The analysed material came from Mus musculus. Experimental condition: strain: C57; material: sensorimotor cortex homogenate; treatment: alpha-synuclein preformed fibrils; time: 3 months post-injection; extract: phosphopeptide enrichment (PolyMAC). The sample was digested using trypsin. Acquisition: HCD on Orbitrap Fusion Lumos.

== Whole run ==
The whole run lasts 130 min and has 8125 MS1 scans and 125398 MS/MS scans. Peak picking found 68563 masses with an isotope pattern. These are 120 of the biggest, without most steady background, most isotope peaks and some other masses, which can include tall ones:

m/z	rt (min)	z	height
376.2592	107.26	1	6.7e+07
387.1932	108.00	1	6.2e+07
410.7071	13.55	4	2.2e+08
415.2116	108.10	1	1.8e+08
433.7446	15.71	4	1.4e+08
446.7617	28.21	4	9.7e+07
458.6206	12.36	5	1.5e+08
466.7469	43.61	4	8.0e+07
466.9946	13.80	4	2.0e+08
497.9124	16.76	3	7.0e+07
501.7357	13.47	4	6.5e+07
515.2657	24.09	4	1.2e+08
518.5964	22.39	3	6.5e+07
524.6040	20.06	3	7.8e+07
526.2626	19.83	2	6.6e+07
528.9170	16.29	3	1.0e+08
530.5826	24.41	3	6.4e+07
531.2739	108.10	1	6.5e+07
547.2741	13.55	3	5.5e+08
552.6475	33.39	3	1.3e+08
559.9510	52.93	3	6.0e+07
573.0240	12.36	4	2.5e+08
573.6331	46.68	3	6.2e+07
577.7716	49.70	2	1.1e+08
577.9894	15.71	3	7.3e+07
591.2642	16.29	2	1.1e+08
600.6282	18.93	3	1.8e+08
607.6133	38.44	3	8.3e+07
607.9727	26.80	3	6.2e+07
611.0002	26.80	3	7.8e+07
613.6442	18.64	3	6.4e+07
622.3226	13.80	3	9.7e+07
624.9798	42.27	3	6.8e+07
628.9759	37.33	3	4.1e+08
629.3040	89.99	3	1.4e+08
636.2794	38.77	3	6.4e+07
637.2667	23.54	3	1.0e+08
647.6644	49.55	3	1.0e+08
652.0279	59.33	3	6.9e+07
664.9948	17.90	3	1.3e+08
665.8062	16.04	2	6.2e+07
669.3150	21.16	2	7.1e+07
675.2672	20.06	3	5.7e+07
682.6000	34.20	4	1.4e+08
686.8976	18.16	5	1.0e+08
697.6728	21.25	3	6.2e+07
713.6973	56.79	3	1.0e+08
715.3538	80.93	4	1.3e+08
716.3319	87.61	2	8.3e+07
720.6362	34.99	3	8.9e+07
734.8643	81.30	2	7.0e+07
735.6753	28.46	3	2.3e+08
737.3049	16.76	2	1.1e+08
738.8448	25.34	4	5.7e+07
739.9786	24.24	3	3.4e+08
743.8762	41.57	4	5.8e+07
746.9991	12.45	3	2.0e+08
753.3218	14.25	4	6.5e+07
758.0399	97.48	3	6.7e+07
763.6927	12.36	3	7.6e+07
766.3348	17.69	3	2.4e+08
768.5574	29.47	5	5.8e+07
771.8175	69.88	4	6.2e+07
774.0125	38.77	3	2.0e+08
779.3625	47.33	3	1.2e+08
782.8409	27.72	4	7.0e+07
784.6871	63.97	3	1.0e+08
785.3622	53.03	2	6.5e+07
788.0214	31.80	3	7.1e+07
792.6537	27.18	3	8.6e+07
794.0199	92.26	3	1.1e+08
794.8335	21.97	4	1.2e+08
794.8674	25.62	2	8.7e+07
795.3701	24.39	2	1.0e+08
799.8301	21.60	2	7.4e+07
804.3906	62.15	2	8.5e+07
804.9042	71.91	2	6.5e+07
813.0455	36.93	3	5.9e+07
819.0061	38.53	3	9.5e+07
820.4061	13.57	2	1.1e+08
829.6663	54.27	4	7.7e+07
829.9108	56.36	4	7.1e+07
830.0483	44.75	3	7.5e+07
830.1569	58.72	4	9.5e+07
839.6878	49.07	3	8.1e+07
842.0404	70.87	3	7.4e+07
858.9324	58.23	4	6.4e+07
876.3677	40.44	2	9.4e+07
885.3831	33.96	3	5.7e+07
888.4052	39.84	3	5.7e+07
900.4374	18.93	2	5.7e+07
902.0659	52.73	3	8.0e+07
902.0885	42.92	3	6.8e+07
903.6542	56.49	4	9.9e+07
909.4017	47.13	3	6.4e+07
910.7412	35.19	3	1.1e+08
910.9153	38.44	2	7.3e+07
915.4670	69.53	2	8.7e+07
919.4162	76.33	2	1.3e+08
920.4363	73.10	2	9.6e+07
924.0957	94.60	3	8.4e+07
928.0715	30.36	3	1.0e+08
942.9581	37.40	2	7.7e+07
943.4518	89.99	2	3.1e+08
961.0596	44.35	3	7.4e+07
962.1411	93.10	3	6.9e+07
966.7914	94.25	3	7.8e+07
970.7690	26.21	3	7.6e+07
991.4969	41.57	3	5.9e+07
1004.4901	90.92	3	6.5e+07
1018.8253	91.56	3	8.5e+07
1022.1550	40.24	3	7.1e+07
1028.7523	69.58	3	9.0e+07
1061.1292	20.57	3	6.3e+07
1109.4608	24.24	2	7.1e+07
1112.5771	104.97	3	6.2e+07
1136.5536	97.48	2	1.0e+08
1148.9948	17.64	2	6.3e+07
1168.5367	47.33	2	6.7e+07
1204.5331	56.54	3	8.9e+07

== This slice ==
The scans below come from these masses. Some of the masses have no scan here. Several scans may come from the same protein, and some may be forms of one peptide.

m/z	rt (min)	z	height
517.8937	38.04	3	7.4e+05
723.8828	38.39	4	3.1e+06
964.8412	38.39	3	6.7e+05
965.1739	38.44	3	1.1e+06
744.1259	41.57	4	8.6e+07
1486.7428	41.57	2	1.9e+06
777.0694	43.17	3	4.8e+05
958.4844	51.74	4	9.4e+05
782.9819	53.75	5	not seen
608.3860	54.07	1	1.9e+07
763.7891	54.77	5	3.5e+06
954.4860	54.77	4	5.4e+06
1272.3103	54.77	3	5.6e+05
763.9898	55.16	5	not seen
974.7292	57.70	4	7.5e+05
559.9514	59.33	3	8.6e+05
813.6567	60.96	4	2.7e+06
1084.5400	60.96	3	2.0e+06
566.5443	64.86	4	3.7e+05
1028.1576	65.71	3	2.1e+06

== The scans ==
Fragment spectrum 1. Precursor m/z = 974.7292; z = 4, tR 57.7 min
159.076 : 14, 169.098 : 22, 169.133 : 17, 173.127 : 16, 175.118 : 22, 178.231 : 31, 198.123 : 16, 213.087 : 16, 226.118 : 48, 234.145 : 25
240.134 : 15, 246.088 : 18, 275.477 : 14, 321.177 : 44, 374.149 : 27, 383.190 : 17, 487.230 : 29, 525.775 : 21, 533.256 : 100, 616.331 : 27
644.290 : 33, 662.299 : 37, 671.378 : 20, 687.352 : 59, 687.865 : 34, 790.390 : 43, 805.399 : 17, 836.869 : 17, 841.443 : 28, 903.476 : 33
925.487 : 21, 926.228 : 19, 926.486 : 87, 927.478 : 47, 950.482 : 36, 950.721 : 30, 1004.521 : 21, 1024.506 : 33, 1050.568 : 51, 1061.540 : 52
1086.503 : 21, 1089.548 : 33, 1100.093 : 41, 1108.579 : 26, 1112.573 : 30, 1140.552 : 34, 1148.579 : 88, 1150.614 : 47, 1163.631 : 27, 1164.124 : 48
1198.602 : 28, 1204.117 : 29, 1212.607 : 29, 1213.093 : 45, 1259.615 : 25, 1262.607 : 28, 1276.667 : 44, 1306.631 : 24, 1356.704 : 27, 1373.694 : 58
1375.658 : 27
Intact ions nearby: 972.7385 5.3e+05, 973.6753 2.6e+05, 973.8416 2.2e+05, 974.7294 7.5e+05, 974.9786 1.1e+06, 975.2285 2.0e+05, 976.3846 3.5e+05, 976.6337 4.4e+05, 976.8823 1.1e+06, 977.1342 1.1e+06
Peptide: MNQLLS[Phospho]RTPALS[Phospho]PQRPLTTQQPQSGTLKEPDSSK with an M+1 precursor (60%); MNQLLS[Phospho]RTPALSPQRPLT[Phospho]TQQPQSGTLKEPDSSK with an M+1 precursor (10%); MNQLLS[Phospho]RTPALSPQRPLTT[Phospho]QQPQSGTLKEPDSSK with an M+1 precursor (5%); MNQLLSRT[Phospho]PALS[Phospho]PQRPLTTQQPQSGTLKEPDSSK with an M+1 precursor (5%)
The site of the modification is ambiguous.
Assigned peaks (top candidate): y5 = 533.26, y11 = 1148.58, b8-H3PO4 = 926.49, y13++ = 687.35, y13 = 1373.69, y10 = 1061.54, internal PQ = 226.12, y3 = 321.18, y7 = 790.39, y6 = 662.30, y8 = 903.48, y6-H2O = 644.29, b4 = 487.23, b21-H3PO4++ = 1212.61, b3 = 374.15, y2 = 234.15, y12-NH3 = 1259.62, internal PA = 169.10, y9 = 1004.52, b2 = 246.09, internal PD = 213.09, internal PQ-CO = 198.12, internal GT = 159.08

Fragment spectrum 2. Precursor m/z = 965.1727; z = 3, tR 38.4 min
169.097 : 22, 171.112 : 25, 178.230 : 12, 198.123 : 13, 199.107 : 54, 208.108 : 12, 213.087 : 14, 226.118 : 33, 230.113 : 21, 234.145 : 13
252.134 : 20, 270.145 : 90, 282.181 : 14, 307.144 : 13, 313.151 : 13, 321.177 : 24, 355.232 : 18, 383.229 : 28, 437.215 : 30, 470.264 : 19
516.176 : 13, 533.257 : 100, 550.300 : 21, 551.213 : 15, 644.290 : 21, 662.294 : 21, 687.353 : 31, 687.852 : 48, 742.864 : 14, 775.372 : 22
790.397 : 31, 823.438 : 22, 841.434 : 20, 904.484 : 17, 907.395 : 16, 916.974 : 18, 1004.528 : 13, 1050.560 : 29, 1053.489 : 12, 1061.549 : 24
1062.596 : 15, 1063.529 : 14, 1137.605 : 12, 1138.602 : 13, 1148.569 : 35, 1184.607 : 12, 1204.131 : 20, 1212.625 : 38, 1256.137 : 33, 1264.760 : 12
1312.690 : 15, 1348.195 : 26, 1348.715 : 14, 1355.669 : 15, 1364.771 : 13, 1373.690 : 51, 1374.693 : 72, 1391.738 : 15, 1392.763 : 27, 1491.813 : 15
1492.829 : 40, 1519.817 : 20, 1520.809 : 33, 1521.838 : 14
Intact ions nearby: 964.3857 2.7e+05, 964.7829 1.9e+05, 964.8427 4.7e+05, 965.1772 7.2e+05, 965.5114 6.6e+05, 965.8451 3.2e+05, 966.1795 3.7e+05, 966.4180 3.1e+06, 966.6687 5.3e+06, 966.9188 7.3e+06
Peptide: TPALSPQ[Deamidated]RPLTTQQPQSGTLKEPDSSK (85%); TPALSPQRPLTTQ[Deamidated]QPQSGTLKEPDSSK (5%)
The site of the modification is ambiguous.
Assigned peaks (top candidate): y5 = 533.26, b3 = 270.15, y13 13C = 1374.69, b2 = 199.11, y13 = 1373.69, y13++ 13C = 687.85, y22++ = 1212.63, y11 = 1148.57, b14 = 1520.81, internal QP = 226.12, y23++ = 1256.14, y13++ = 687.35, y7 = 790.40, b4 = 383.23, b13 = 1392.76, y25++ = 1348.20, a2 = 171.11, y10 = 1061.55, y3 = 321.18, internal PA = 169.10, y6 = 662.29, y6-H2O = 644.29, internal TQ = 230.11, b3-H2O = 252.13, b5 = 470.26, b17++ = 916.97, a4 = 355.23, y13-H2O = 1355.67, y24++ = 1312.69, b10 = 1062.60, internal PAL = 282.18, y14-NH3++ = 742.86, internal PD = 213.09, y2 = 234.15, internal PQS = 313.15, internal QP-CO = 198.12, y9 = 1004.53

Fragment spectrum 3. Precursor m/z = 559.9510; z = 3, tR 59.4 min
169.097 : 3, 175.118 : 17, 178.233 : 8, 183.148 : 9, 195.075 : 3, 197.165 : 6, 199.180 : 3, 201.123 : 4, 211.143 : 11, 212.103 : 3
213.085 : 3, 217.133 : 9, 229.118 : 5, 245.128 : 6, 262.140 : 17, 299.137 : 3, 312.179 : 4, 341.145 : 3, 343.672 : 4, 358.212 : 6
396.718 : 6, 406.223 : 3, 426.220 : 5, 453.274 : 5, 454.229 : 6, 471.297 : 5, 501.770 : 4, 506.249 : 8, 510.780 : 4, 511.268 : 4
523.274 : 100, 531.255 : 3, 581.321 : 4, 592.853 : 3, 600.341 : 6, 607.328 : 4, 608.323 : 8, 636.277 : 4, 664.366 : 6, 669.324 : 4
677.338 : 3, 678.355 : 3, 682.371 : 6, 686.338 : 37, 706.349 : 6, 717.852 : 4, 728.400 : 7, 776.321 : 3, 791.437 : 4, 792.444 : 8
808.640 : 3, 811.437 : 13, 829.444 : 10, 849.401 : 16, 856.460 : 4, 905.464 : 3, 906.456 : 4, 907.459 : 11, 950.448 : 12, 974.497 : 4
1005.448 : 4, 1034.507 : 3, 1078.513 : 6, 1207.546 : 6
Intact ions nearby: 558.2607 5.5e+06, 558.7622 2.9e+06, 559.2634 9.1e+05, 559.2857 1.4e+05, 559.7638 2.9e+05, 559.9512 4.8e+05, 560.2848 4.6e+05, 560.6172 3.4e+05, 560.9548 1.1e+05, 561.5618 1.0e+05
Peptide: FPLIEQTYYPNHR (98%)
Assigned peaks: y4 = 523.27, y5 = 686.34, y1 = 175.12, y4++ = 262.14, y6 = 849.40, b7-H2O = 811.44, y7 = 950.45, internal PL = 211.14, b7 = 829.44, internal PL-CO = 183.15, a2 = 217.13, y4-NH3 = 506.25, b6 = 728.40, y8 = 1078.51, b5 = 600.34, y9 = 1207.55, b2 = 245.13, b3 = 358.21, b4 = 471.30, y3 = 426.22, internal PLIE = 453.27, y2 = 312.18, y5++ = 343.67, b8-H2O = 974.50, internal PN = 212.10

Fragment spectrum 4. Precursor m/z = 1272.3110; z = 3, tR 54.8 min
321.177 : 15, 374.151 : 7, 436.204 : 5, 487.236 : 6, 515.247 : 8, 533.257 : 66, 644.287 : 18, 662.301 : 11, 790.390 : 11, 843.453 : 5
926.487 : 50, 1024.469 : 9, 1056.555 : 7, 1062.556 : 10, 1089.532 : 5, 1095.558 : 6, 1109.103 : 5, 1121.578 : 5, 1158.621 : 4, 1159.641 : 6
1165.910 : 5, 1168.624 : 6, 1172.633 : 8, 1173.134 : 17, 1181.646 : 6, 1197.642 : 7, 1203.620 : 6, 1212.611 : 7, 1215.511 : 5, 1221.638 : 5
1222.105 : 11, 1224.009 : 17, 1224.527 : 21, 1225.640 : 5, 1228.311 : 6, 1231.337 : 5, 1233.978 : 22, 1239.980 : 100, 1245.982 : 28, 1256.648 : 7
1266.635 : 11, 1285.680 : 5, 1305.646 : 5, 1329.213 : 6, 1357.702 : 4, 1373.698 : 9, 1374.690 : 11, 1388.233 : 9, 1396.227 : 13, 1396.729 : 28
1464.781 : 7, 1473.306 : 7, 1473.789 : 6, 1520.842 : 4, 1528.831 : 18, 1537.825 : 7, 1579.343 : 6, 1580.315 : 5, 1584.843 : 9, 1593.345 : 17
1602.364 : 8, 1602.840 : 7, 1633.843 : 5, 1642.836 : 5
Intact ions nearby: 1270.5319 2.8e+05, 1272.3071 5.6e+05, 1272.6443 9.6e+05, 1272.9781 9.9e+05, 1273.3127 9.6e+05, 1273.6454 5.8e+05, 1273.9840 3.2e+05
Relative to scan 2, this peptide measures about 921.41 Da heavier. Shared peaks include scan 2's y3, y5, y6, y7 and y13.
Peptide: MNQLLSRT[Phospho]PALSPQRPLTTQQPQSGTLKEPDSSK (85%)
Assigned peaks: y5 = 533.26, b8-H3PO4 = 926.49, y26++ 13C = 1396.73, y6-H2O = 644.29, b21-H3PO4++ 13C = 1173.13, y3 = 321.18, y26++ = 1396.23, y13 13C = 1374.69, y7 = 790.39, prec-NH3+++ = 1266.64, y6 = 662.30, y13 = 1373.70, b8 = 1024.47, b21-H3PO4++ = 1172.63, y5-H2O = 515.25, b21-H2O++ = 1212.61, b3 = 374.15, b4 = 487.24, y22-NH3++ = 1203.62, y4 = 436.20, b11 = 1305.65, b21++ = 1221.64, b7 = 843.45

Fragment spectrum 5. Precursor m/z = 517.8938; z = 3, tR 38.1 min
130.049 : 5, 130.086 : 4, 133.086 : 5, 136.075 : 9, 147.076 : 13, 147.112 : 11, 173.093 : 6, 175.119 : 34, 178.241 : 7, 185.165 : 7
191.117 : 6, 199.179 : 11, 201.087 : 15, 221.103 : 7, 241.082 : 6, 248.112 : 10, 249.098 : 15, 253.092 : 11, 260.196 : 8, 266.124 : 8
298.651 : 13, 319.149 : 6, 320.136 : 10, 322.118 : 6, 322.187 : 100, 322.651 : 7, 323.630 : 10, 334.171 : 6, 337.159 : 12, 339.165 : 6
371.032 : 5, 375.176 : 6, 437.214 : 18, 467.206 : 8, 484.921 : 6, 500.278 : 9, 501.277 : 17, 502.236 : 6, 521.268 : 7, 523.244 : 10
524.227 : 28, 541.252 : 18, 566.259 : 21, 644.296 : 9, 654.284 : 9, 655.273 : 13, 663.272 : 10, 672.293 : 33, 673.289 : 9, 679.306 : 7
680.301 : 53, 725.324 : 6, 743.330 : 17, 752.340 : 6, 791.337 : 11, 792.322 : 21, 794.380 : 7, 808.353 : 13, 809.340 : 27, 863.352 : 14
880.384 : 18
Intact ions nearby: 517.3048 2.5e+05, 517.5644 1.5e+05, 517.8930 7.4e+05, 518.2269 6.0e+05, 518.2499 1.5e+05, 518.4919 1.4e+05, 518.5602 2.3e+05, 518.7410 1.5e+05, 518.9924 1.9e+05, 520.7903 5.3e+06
Peptide: QHAFGMAENEDFR (99%)
Assigned peaks: y2 = 322.19, y5 = 680.30, y1 = 175.12, b6 = 672.29, b5-NH3 = 524.23, y6 = 809.34, y6-NH3 = 792.32, y4 = 566.26, y7 = 880.38, y3 = 437.21, b5 = 541.25, b7 = 743.33, b2-NH3 = 249.10, internal AE = 201.09, y7-NH3 = 863.35, b6-NH3 = 655.27, b3 = 337.16, y6-H2O = 791.34, y5-NH3 = 663.27, b5-H2O = 523.24, b2-H2O = 248.11, b3-NH3 = 320.14, a6 = 644.30, b6-H2O = 654.28, b2 = 266.12, b4-NH3 = 467.21, b3-H2O = 319.15, internal AE-CO = 173.09, b7-H2O = 725.32

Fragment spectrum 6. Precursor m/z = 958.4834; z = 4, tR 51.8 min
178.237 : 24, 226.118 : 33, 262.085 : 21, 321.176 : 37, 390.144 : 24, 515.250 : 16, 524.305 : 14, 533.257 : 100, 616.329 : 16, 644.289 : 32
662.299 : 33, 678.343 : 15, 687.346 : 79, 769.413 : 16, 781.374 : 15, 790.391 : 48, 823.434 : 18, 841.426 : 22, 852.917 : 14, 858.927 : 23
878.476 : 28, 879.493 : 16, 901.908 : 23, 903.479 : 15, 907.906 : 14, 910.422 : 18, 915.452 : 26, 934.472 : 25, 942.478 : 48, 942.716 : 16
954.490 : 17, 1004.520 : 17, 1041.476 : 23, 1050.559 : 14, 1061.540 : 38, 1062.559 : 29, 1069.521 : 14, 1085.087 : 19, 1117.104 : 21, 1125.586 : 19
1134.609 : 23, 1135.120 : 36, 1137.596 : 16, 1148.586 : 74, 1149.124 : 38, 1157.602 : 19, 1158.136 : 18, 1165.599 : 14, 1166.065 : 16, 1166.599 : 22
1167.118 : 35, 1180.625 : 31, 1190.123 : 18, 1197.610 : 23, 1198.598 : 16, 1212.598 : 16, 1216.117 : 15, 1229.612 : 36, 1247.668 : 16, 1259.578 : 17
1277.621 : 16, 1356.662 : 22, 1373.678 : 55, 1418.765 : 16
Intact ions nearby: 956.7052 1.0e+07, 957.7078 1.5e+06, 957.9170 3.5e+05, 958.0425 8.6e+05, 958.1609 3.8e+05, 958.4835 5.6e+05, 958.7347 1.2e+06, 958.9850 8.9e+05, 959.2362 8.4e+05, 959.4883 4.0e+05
Peptide: M[Oxidation]NQLLSRT[Phospho]PALSPQRPLTTQQPQSGTLKEPDSSK (35%); M[Oxidation]NQLLS[Phospho]RTPALSPQRPLTTQQPQSGTLKEPDSSK (35%); M[Oxidation]NQLLSRTPALS[Phospho]PQRPLTTQQPQSGTLKEPDSSK (15%)
The site of the modification is ambiguous.
Assigned peaks (top candidate): y5 = 533.26, y13++ = 687.35, y11 = 1148.59, y13 = 1373.68, b8-H3PO4 = 942.48, y7 = 790.39, y10 = 1061.54, y3 = 321.18, b21++ = 1229.61, internal PQ = 226.12, y6 = 662.30, y6-H2O = 644.29, b21-H3PO4++ = 1180.63, b3 = 390.14, b7-H2O = 841.43, y13-NH3 = 1356.66, b2 = 262.09, y9 = 1004.52, y5-H2O = 515.25, y8 = 903.48, y13-H2O++ = 678.34, b20++ = 1165.60

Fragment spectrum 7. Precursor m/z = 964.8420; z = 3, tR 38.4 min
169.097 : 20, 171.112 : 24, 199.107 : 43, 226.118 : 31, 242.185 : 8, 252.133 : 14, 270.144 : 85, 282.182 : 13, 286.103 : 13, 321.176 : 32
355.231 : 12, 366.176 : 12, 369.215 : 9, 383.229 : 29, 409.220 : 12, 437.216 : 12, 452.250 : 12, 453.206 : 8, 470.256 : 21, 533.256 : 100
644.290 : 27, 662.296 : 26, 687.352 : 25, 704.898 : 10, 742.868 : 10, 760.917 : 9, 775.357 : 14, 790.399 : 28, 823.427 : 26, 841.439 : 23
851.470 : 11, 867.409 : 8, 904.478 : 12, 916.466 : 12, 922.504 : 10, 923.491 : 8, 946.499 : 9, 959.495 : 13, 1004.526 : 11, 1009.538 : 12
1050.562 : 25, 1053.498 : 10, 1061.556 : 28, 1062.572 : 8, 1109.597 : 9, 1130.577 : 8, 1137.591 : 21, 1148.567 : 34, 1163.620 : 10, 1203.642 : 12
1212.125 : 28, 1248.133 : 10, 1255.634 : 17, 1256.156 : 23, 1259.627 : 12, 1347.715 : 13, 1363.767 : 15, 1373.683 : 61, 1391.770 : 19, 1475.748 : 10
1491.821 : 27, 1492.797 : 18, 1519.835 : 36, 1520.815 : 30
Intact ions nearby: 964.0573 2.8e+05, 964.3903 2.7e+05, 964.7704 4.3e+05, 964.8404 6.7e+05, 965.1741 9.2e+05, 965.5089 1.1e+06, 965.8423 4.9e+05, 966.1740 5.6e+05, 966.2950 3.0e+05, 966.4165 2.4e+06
Relative to scan 2, the neutral mass is about 0.99 Da lighter. Recurring here: that scan's y5, y6, y7, y9, y10, y11, y13 and y13++. Moved by the same mass, divided by the ion's charge: scan 2's b13 to 1391.77, b14 to 1519.84, y22++ to 1212.13, y23++ to 1255.63, y25++ to 1347.72.
Peptide: TPALSPQRPLTTQQPQSGTLKEPDSSK (99%)
Assigned peaks: y5 = 533.26, b3 = 270.14, y13 = 1373.68, b2 = 199.11, b14 = 1519.84, y11 = 1148.57, y3 = 321.18, internal PQ = 226.12, b4 = 383.23, y22++ = 1212.13, y7 = 790.40, y10 = 1061.56, y6-H2O = 644.29, a14 = 1491.82, y6 = 662.30, y13++ = 687.35, a2 = 171.11, b5 = 470.26, internal PA = 169.10, b13 = 1391.77, y23++ = 1255.63, a13 = 1363.77, b3-H2O = 252.13, internal PAL = 282.18, y25++ = 1347.72, y8++ = 452.25, y17++ = 916.47, y12-NH3 = 1259.63, a4 = 355.23, b8 = 851.47, y9 = 1004.53, y14-NH3++ = 742.87, y21++ = 1163.62, internal PALS = 369.22, y11-H2O = 1130.58, internal LK = 242.19

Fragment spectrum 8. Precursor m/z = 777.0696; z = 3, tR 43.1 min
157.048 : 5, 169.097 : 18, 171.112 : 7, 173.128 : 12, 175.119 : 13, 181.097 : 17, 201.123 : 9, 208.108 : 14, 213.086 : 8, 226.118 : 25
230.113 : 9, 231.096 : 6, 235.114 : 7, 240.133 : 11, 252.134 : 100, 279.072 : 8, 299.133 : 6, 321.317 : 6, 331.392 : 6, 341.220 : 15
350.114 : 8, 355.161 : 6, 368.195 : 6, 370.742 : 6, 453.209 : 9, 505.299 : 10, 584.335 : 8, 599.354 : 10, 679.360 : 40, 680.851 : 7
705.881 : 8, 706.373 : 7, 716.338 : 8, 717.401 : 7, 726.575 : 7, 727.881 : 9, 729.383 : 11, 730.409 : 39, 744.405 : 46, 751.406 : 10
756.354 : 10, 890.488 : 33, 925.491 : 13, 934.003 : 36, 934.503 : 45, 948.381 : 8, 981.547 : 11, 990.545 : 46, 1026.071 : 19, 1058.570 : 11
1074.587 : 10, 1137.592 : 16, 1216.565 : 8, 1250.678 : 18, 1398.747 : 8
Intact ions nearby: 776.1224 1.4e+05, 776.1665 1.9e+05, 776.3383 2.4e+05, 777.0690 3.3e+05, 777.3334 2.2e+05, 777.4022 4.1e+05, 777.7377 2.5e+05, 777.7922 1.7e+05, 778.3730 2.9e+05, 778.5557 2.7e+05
Peptide: T[Phospho]PALSPQRPLTTQQPQSGTLK (90%)
Assigned peaks: b3-H3PO4 = 252.13, y18++ = 990.55, prec-H3PO4+++ = 744.41, y17++ 13C = 934.50, y7 = 730.41, y17++ = 934.00, y16++ = 890.49, internal PQ = 226.12, y19++ = 1026.07, internal PA = 169.10, b2-H3PO4 = 181.10, y17-NH3++ = 925.49, y18-H2O++ = 981.55, y20++ = 1074.59, y5 = 505.30, b14-H3PO4++ = 751.41, internal TQ = 230.11, y4-NH3++ = 201.12, b2 = 279.07, y13 = 1398.75, b3 = 350.11

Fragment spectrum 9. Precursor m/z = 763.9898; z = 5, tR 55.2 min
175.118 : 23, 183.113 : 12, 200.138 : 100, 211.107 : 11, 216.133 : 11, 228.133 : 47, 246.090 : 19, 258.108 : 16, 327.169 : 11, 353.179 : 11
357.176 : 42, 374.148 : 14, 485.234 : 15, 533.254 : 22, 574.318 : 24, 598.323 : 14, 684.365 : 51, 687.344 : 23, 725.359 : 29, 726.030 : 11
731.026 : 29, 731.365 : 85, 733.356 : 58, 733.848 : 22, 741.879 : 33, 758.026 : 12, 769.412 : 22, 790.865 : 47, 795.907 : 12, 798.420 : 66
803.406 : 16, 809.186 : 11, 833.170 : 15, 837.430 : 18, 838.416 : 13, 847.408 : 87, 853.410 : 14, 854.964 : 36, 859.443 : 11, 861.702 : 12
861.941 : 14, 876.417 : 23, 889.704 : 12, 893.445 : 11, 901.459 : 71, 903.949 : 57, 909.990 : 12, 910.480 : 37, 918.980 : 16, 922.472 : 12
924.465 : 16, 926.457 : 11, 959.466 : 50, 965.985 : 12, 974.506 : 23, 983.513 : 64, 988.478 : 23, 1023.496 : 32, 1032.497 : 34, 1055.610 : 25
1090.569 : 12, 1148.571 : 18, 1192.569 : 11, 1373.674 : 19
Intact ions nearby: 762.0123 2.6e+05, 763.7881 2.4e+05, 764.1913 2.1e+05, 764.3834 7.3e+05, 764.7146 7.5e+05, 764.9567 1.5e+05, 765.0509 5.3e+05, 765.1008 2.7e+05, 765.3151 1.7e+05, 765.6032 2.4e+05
Peptide: MNQLLS[Phospho]RTPALSPQRPLTTQQPQSGTLKEPDSSK with an M+1 precursor (25%); MNQLLSRT[Phospho]PALSPQRPLTTQQPQSGTLKEPDSSK with an M+1 precursor (5%)
The site of the modification is ambiguous.
Assigned peaks (top candidate): b17-H2O++ = 983.51, y13++ = 687.34, y5 = 533.25, y13 = 1373.67, b2 = 246.09, y23+++ = 837.43, y11 = 1148.57, b3 = 374.15, y20-H2O++ = 1090.57, y2-H2O = 216.13

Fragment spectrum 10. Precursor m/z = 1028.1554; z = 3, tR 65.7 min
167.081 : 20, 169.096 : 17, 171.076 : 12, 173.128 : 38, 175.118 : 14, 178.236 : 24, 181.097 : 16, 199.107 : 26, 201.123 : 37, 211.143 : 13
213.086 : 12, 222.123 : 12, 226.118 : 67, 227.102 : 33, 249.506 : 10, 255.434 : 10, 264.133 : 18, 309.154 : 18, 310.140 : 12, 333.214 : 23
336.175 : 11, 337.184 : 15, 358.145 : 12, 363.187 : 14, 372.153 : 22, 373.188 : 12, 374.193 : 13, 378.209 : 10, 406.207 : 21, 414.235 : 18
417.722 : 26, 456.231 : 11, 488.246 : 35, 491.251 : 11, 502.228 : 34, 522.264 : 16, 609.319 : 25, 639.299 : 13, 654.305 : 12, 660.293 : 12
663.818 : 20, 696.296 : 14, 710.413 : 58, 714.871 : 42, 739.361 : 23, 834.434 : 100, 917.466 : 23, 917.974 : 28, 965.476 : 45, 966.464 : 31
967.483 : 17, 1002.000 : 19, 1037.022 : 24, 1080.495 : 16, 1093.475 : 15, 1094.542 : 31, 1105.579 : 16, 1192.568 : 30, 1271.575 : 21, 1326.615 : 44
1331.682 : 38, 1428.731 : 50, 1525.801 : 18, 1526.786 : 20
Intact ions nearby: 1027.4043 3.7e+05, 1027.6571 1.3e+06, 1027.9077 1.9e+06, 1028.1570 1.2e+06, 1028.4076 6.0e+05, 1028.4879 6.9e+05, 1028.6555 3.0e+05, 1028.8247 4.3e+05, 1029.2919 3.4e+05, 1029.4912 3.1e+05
Peptide: GGQEVGNAAQAPAPAAS[Phospho]PPPEGPVLTFQSEK (90%)
Assigned peaks: y7-H2O = 834.43, y13 = 1428.73, y13++ = 714.87, y12 = 1331.68, y18++ = 966.46, y18-H3PO4++ 13C = 917.97, y7-H2O++ = 417.72, y21-H3PO4++ = 1037.02, y6 = 739.36, y18-H3PO4++ = 917.47, b4 = 372.15, y14 = 1525.80, y10 = 1105.58, b12 = 1080.50, internal APAP = 337.18, b8-NH3 = 696.30, y3 = 363.19, y4 = 491.25

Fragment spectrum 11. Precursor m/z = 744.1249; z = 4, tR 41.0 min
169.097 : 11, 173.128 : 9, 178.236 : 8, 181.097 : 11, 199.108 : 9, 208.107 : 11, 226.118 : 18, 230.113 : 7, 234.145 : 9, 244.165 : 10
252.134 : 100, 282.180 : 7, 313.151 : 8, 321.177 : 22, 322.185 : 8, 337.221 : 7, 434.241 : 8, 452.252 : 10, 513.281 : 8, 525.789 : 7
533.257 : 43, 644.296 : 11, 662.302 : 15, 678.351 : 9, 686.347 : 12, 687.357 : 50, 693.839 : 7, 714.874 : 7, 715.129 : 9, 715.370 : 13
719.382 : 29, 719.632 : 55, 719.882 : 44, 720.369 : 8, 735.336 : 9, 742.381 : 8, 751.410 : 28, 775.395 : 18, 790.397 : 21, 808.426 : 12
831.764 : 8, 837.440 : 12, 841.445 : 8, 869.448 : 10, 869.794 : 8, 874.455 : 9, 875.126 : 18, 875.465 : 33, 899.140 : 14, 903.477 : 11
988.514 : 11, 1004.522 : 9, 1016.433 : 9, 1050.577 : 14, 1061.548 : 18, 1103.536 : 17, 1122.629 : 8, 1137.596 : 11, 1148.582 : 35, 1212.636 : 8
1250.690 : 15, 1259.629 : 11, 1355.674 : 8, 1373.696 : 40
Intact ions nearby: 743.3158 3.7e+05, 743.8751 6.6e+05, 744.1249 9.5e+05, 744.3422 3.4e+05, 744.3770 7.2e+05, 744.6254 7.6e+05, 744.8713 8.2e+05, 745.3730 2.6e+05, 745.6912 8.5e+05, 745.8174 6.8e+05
Peptide: TPALS[Phospho]PQRPLTTQQPQSGTLKEPDSSK with an M+1 precursor (45%); T[Phospho]PALSPQRPLTTQQPQSGTLKEPDSSK with an M+1 precursor (30%); TPALSPQRPLT[Phospho]TQQPQSGTLKEPDSSK with an M+1 precursor (5%); TPALSPQRPLTT[Phospho]QQPQSGTLKEPDSSK with an M+1 precursor (5%)
The site of the modification is ambiguous.
Assigned peaks (top candidate): b3-H2O = 252.13, prec-H3PO4++++ 13C = 719.63, y13++ = 687.36, prec-H3PO4++++ 13C2 = 719.88, y5 = 533.26, y13 = 1373.70, y11 = 1148.58, prec-H3PO4++++ = 719.38, b14-H3PO4++ = 751.41, y3 = 321.18, y7 = 790.40, internal PQ = 226.12, y10 = 1061.55, y6 = 662.30, y22+++ = 808.43, b2-H2O = 181.10, y12-NH3 = 1259.63, y6-H2O = 644.30, y8 = 903.48, internal PA = 169.10, b5-H3PO4 = 452.25, y13-H2O++ = 678.35, y2 = 234.15, y9 = 1004.52, b2 = 199.11, y14-H2O++ = 742.38, y13-H2O = 1355.67, internal PQS = 313.15, internal PAL = 282.18, internal TQ = 230.11

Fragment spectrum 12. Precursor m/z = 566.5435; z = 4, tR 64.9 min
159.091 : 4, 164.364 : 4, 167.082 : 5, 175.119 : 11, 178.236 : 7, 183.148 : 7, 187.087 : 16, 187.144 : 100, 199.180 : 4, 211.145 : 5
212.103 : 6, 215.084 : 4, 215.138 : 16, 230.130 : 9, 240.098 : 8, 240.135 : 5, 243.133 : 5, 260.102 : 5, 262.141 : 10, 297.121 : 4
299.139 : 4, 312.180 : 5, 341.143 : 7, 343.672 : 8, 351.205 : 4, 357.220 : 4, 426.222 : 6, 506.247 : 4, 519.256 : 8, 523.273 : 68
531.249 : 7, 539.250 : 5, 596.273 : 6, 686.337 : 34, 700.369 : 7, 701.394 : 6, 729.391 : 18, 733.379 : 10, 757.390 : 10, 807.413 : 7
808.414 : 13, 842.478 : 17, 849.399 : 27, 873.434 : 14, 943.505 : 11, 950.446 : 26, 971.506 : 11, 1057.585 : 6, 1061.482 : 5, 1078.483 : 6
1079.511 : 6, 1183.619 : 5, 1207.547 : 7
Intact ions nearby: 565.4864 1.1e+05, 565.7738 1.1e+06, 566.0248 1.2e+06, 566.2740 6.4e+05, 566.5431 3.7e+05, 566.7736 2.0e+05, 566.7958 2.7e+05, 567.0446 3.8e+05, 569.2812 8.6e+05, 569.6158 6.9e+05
Compared with scan 3, this peptide measures about 585.31 Da heavier. Shared peaks include scan 3's y3, y4, y4++, y5, y5++, y6, y7 and y9.
Peptide: TLGGEKFPLIEQTYYPNHR (99%)
Assigned peaks: a2 = 187.14, y4 = 523.27, y5 = 686.34, y6 = 849.40, y7 = 950.45, b2 = 215.14, y1 = 175.12, y4++ = 262.14, y5++ = 343.67, y9 = 1207.55, y8-NH3++ = 531.25, internal PL-CO = 183.15, internal PN = 212.10, y3 = 426.22, internal IE = 243.13, y8-NH3 = 1061.48, internal PL = 211.15, y2 = 312.18, y4-NH3 = 506.25

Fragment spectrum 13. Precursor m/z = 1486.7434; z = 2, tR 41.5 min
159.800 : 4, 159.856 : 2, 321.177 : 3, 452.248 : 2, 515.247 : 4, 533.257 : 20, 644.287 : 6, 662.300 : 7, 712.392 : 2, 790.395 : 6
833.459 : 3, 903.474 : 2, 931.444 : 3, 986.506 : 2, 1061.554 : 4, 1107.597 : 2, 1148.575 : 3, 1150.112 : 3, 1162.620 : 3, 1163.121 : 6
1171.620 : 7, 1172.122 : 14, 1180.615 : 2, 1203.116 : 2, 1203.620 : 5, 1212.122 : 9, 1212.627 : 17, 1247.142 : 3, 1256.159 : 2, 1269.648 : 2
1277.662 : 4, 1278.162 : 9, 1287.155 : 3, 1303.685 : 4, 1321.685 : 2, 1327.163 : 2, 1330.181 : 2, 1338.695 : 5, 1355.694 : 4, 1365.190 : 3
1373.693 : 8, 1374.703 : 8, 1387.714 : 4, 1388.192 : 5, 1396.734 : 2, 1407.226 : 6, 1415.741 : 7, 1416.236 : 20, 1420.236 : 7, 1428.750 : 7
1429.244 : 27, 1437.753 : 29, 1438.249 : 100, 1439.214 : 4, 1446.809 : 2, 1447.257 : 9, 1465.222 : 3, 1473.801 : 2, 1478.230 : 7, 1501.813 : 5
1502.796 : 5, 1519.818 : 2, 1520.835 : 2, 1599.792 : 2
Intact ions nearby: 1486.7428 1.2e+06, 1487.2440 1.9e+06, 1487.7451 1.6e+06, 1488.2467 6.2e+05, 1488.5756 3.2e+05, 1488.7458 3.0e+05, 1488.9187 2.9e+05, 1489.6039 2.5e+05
Against scan 7, the neutral mass is about 79.97 Da heavier. The peaks in common include scan 7's y3, y5, y6, y7, y10, y11, y13 and y22++. Moved by the same mass: scan 7's b8 to 931.44, b14 to 1599.79.
Peptide: TPALS[Phospho]PQRPLTTQQPQSGTLKEPDSSK (60%); T[Phospho]PALSPQRPLTTQQPQSGTLKEPDSSK (30%)
The site of the modification is ambiguous.
Assigned peaks (top candidate): prec-H3PO4++ = 1437.75, y5 = 533.26, y22++ 13C = 1212.63, b22-H3PO4++ 13C = 1172.12, y22++ = 1212.12, b24-H3PO4++ 13C = 1278.16, y13 13C = 1374.70, y13 = 1373.69, y6 = 662.30, prec-NH3++ = 1478.23, b22-H3PO4++ = 1171.62, y7 = 790.40, y6-H2O = 644.29, b14-H3PO4 = 1501.81, y25-H3PO4++ = 1338.70, y22-NH3++ = 1203.62, y5-H2O = 515.25, y13-H2O = 1355.69, b24-H3PO4++ = 1277.66, y10 = 1061.55, y11 = 1148.58, y3 = 321.18, b8-H3PO4 = 833.46, b8 = 931.44, b14 = 1599.79, y22-H2O++ = 1203.12, y8 = 903.47, y9-H2O = 986.51, b5-H3PO4 = 452.25

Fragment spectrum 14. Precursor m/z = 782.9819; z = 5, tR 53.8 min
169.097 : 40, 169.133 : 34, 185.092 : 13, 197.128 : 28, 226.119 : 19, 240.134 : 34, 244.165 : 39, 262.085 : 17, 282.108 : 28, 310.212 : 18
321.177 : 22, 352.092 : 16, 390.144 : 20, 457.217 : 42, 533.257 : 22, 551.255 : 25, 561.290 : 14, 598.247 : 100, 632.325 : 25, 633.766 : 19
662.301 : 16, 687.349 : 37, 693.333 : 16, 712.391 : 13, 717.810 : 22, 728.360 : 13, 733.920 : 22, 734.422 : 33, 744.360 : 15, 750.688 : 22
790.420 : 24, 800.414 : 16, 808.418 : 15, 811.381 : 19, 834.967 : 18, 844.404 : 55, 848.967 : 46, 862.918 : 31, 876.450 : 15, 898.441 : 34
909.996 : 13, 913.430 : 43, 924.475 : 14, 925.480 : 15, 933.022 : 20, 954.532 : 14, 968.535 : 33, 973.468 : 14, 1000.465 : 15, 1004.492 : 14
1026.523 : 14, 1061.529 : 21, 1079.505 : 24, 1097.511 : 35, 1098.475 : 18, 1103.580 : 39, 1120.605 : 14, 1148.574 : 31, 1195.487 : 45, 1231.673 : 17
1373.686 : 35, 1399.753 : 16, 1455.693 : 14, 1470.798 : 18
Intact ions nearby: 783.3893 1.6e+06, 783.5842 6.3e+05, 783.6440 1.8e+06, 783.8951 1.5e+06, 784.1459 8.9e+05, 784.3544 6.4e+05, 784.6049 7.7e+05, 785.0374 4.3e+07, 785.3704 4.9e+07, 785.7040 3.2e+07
Peptide: M[Oxidation]NQLLSRT[Phospho]PALS[Phospho]PQRPLTTQQPQSGTLKEPDSSK (40%); M[Oxidation]NQLLS[Phospho]RTPALS[Phospho]PQRPLTTQQPQSGTLKEPDSSK (20%); M[Oxidation]NQLLS[Phospho]RT[Phospho]PALSPQRPLTTQQPQSGTLKEPDSSK (10%)
The site of the modification is ambiguous.
Assigned peaks (top candidate): y13++ = 687.35, y13 = 1373.69, y11 = 1148.57, y3 = 321.18, y5 = 533.26, b3 = 390.14, b2 = 262.09, y6 = 662.30, y22+++ = 808.42, b13-H3PO4++ = 744.36

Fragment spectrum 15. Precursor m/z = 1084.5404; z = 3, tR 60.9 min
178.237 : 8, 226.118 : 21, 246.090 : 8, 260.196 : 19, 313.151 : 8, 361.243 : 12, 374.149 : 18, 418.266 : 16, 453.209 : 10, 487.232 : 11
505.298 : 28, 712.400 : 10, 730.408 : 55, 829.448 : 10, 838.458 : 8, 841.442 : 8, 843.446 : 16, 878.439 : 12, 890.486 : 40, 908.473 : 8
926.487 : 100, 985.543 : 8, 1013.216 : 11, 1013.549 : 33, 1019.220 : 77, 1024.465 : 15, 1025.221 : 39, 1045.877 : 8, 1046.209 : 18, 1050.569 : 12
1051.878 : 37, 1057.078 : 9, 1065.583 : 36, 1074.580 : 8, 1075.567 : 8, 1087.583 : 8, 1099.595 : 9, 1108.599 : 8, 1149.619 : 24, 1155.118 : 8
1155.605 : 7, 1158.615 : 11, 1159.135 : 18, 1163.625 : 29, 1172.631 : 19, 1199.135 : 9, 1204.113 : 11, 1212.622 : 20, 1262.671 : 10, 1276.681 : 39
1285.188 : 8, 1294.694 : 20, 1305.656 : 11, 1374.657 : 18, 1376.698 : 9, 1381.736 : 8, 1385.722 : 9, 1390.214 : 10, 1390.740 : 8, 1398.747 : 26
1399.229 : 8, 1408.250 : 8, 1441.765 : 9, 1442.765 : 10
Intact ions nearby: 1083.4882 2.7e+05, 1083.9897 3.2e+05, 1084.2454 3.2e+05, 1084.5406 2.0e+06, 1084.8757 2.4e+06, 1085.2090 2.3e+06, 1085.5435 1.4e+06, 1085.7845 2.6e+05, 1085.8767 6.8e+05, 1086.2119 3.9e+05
Relative to scan 4, the neutral mass is about 563.31 Da lighter. Recurring here: scan 4's b3, b4, b7 and b8.
Peptide: MNQLLSRT[Phospho]PALS[Phospho]PQRPLTTQQPQSGTLK (85%); MNQLLS[Phospho]RTPALS[Phospho]PQRPLTTQQPQSGTLK (10%)
The site of the modification is ambiguous.
Assigned peaks (top candidate): b8-H3PO4 = 926.49, y7 = 730.41, y16++ = 890.49, prec-H3PO4+++ = 1051.88, y20-H3PO4++ = 1065.58, y5 = 505.30, y13 = 1398.75, internal PQ = 226.12, b21-H3PO4++ = 1212.62, y2 = 260.20, b12-H3PO4 = 1374.66, b3 = 374.15, y4 = 418.27, b7 = 843.45, b8 = 1024.47, y3 = 361.24, b15-H3PO4++ = 878.44, b4 = 487.23, y7-H2O = 712.40, y8-NH3 = 841.44, y25-H3PO4++ = 1390.74, internal PQS = 313.15, y10 = 1087.58, b2 = 246.09, y13-NH3 = 1381.74

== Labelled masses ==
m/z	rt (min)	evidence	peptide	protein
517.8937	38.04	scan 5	QHAFGMAENEDFR	Syn2
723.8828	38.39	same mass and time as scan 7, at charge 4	TPALSPQRPLTTQQPQSGTLKEPDSSK	Syn2
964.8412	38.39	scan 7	TPALSPQRPLTTQQPQSGTLKEPDSSK	Syn2
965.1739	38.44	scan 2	TPALSPQ[Deamidated]RPLTTQQPQSGTLKEPDSSK (site uncertain)	Syn2
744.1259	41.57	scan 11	TPALS[Phospho]PQRPLTTQQPQSGTLKEPDSSK with an M+1 precursor (site uncertain)	Syn2
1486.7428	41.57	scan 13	TPALS[Phospho]PQRPLTTQQPQSGTLKEPDSSK (site uncertain)	Syn2
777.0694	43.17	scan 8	T[Phospho]PALSPQRPLTTQQPQSGTLK	Syn2
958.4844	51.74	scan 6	M[Oxidation]NQLLSRT[Phospho]PALSPQRPLTTQQPQSGTLKEPDSSK (site uncertain)	Syn2
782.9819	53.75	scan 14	M[Oxidation]NQLLSRT[Phospho]PALS[Phospho]PQRPLTTQQPQSGTLKEPDSSK (only a guess)	Syn2, if the peptide is right
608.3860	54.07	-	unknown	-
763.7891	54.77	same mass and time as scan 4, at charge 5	MNQLLSRT[Phospho]PALSPQRPLTTQQPQSGTLKEPDSSK	Syn2
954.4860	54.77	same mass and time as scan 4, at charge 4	MNQLLSRT[Phospho]PALSPQRPLTTQQPQSGTLKEPDSSK	Syn2
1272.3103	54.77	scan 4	MNQLLSRT[Phospho]PALSPQRPLTTQQPQSGTLKEPDSSK	Syn2
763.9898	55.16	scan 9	MNQLLS[Phospho]RTPALSPQRPLTTQQPQSGTLKEPDSSK with an M+1 precursor (only a guess)	Syn2, if the peptide is right
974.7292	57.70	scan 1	MNQLLS[Phospho]RTPALS[Phospho]PQRPLTTQQPQSGTLKEPDSSK with an M+1 precursor (uncertain)	Syn2, if the peptide is right
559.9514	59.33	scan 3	FPLIEQTYYPNHR	Syn2
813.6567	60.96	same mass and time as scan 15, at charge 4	MNQLLSRT[Phospho]PALS[Phospho]PQRPLTTQQPQSGTLK (site uncertain)	Syn2
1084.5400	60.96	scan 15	MNQLLSRT[Phospho]PALS[Phospho]PQRPLTTQQPQSGTLK (site uncertain)	Syn2
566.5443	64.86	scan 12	TLGGEKFPLIEQTYYPNHR	Syn2
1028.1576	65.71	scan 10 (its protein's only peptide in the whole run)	GGQEVGNAAQAPAPAAS[Phospho]PPPEGPVLTFQSEK	Men1 (rests on one peptide)

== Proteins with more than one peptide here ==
- Scans 2, 3, 4, 5, 6, 7, 8, 11, 12, 13 and 15: 7 peptides of Synapsin-2 (Syn2, Q64332). These scans cover residues 188-200, 239-257 and 415-448 of its 586 residues. Scans 1, 9 and 14 may belong here too.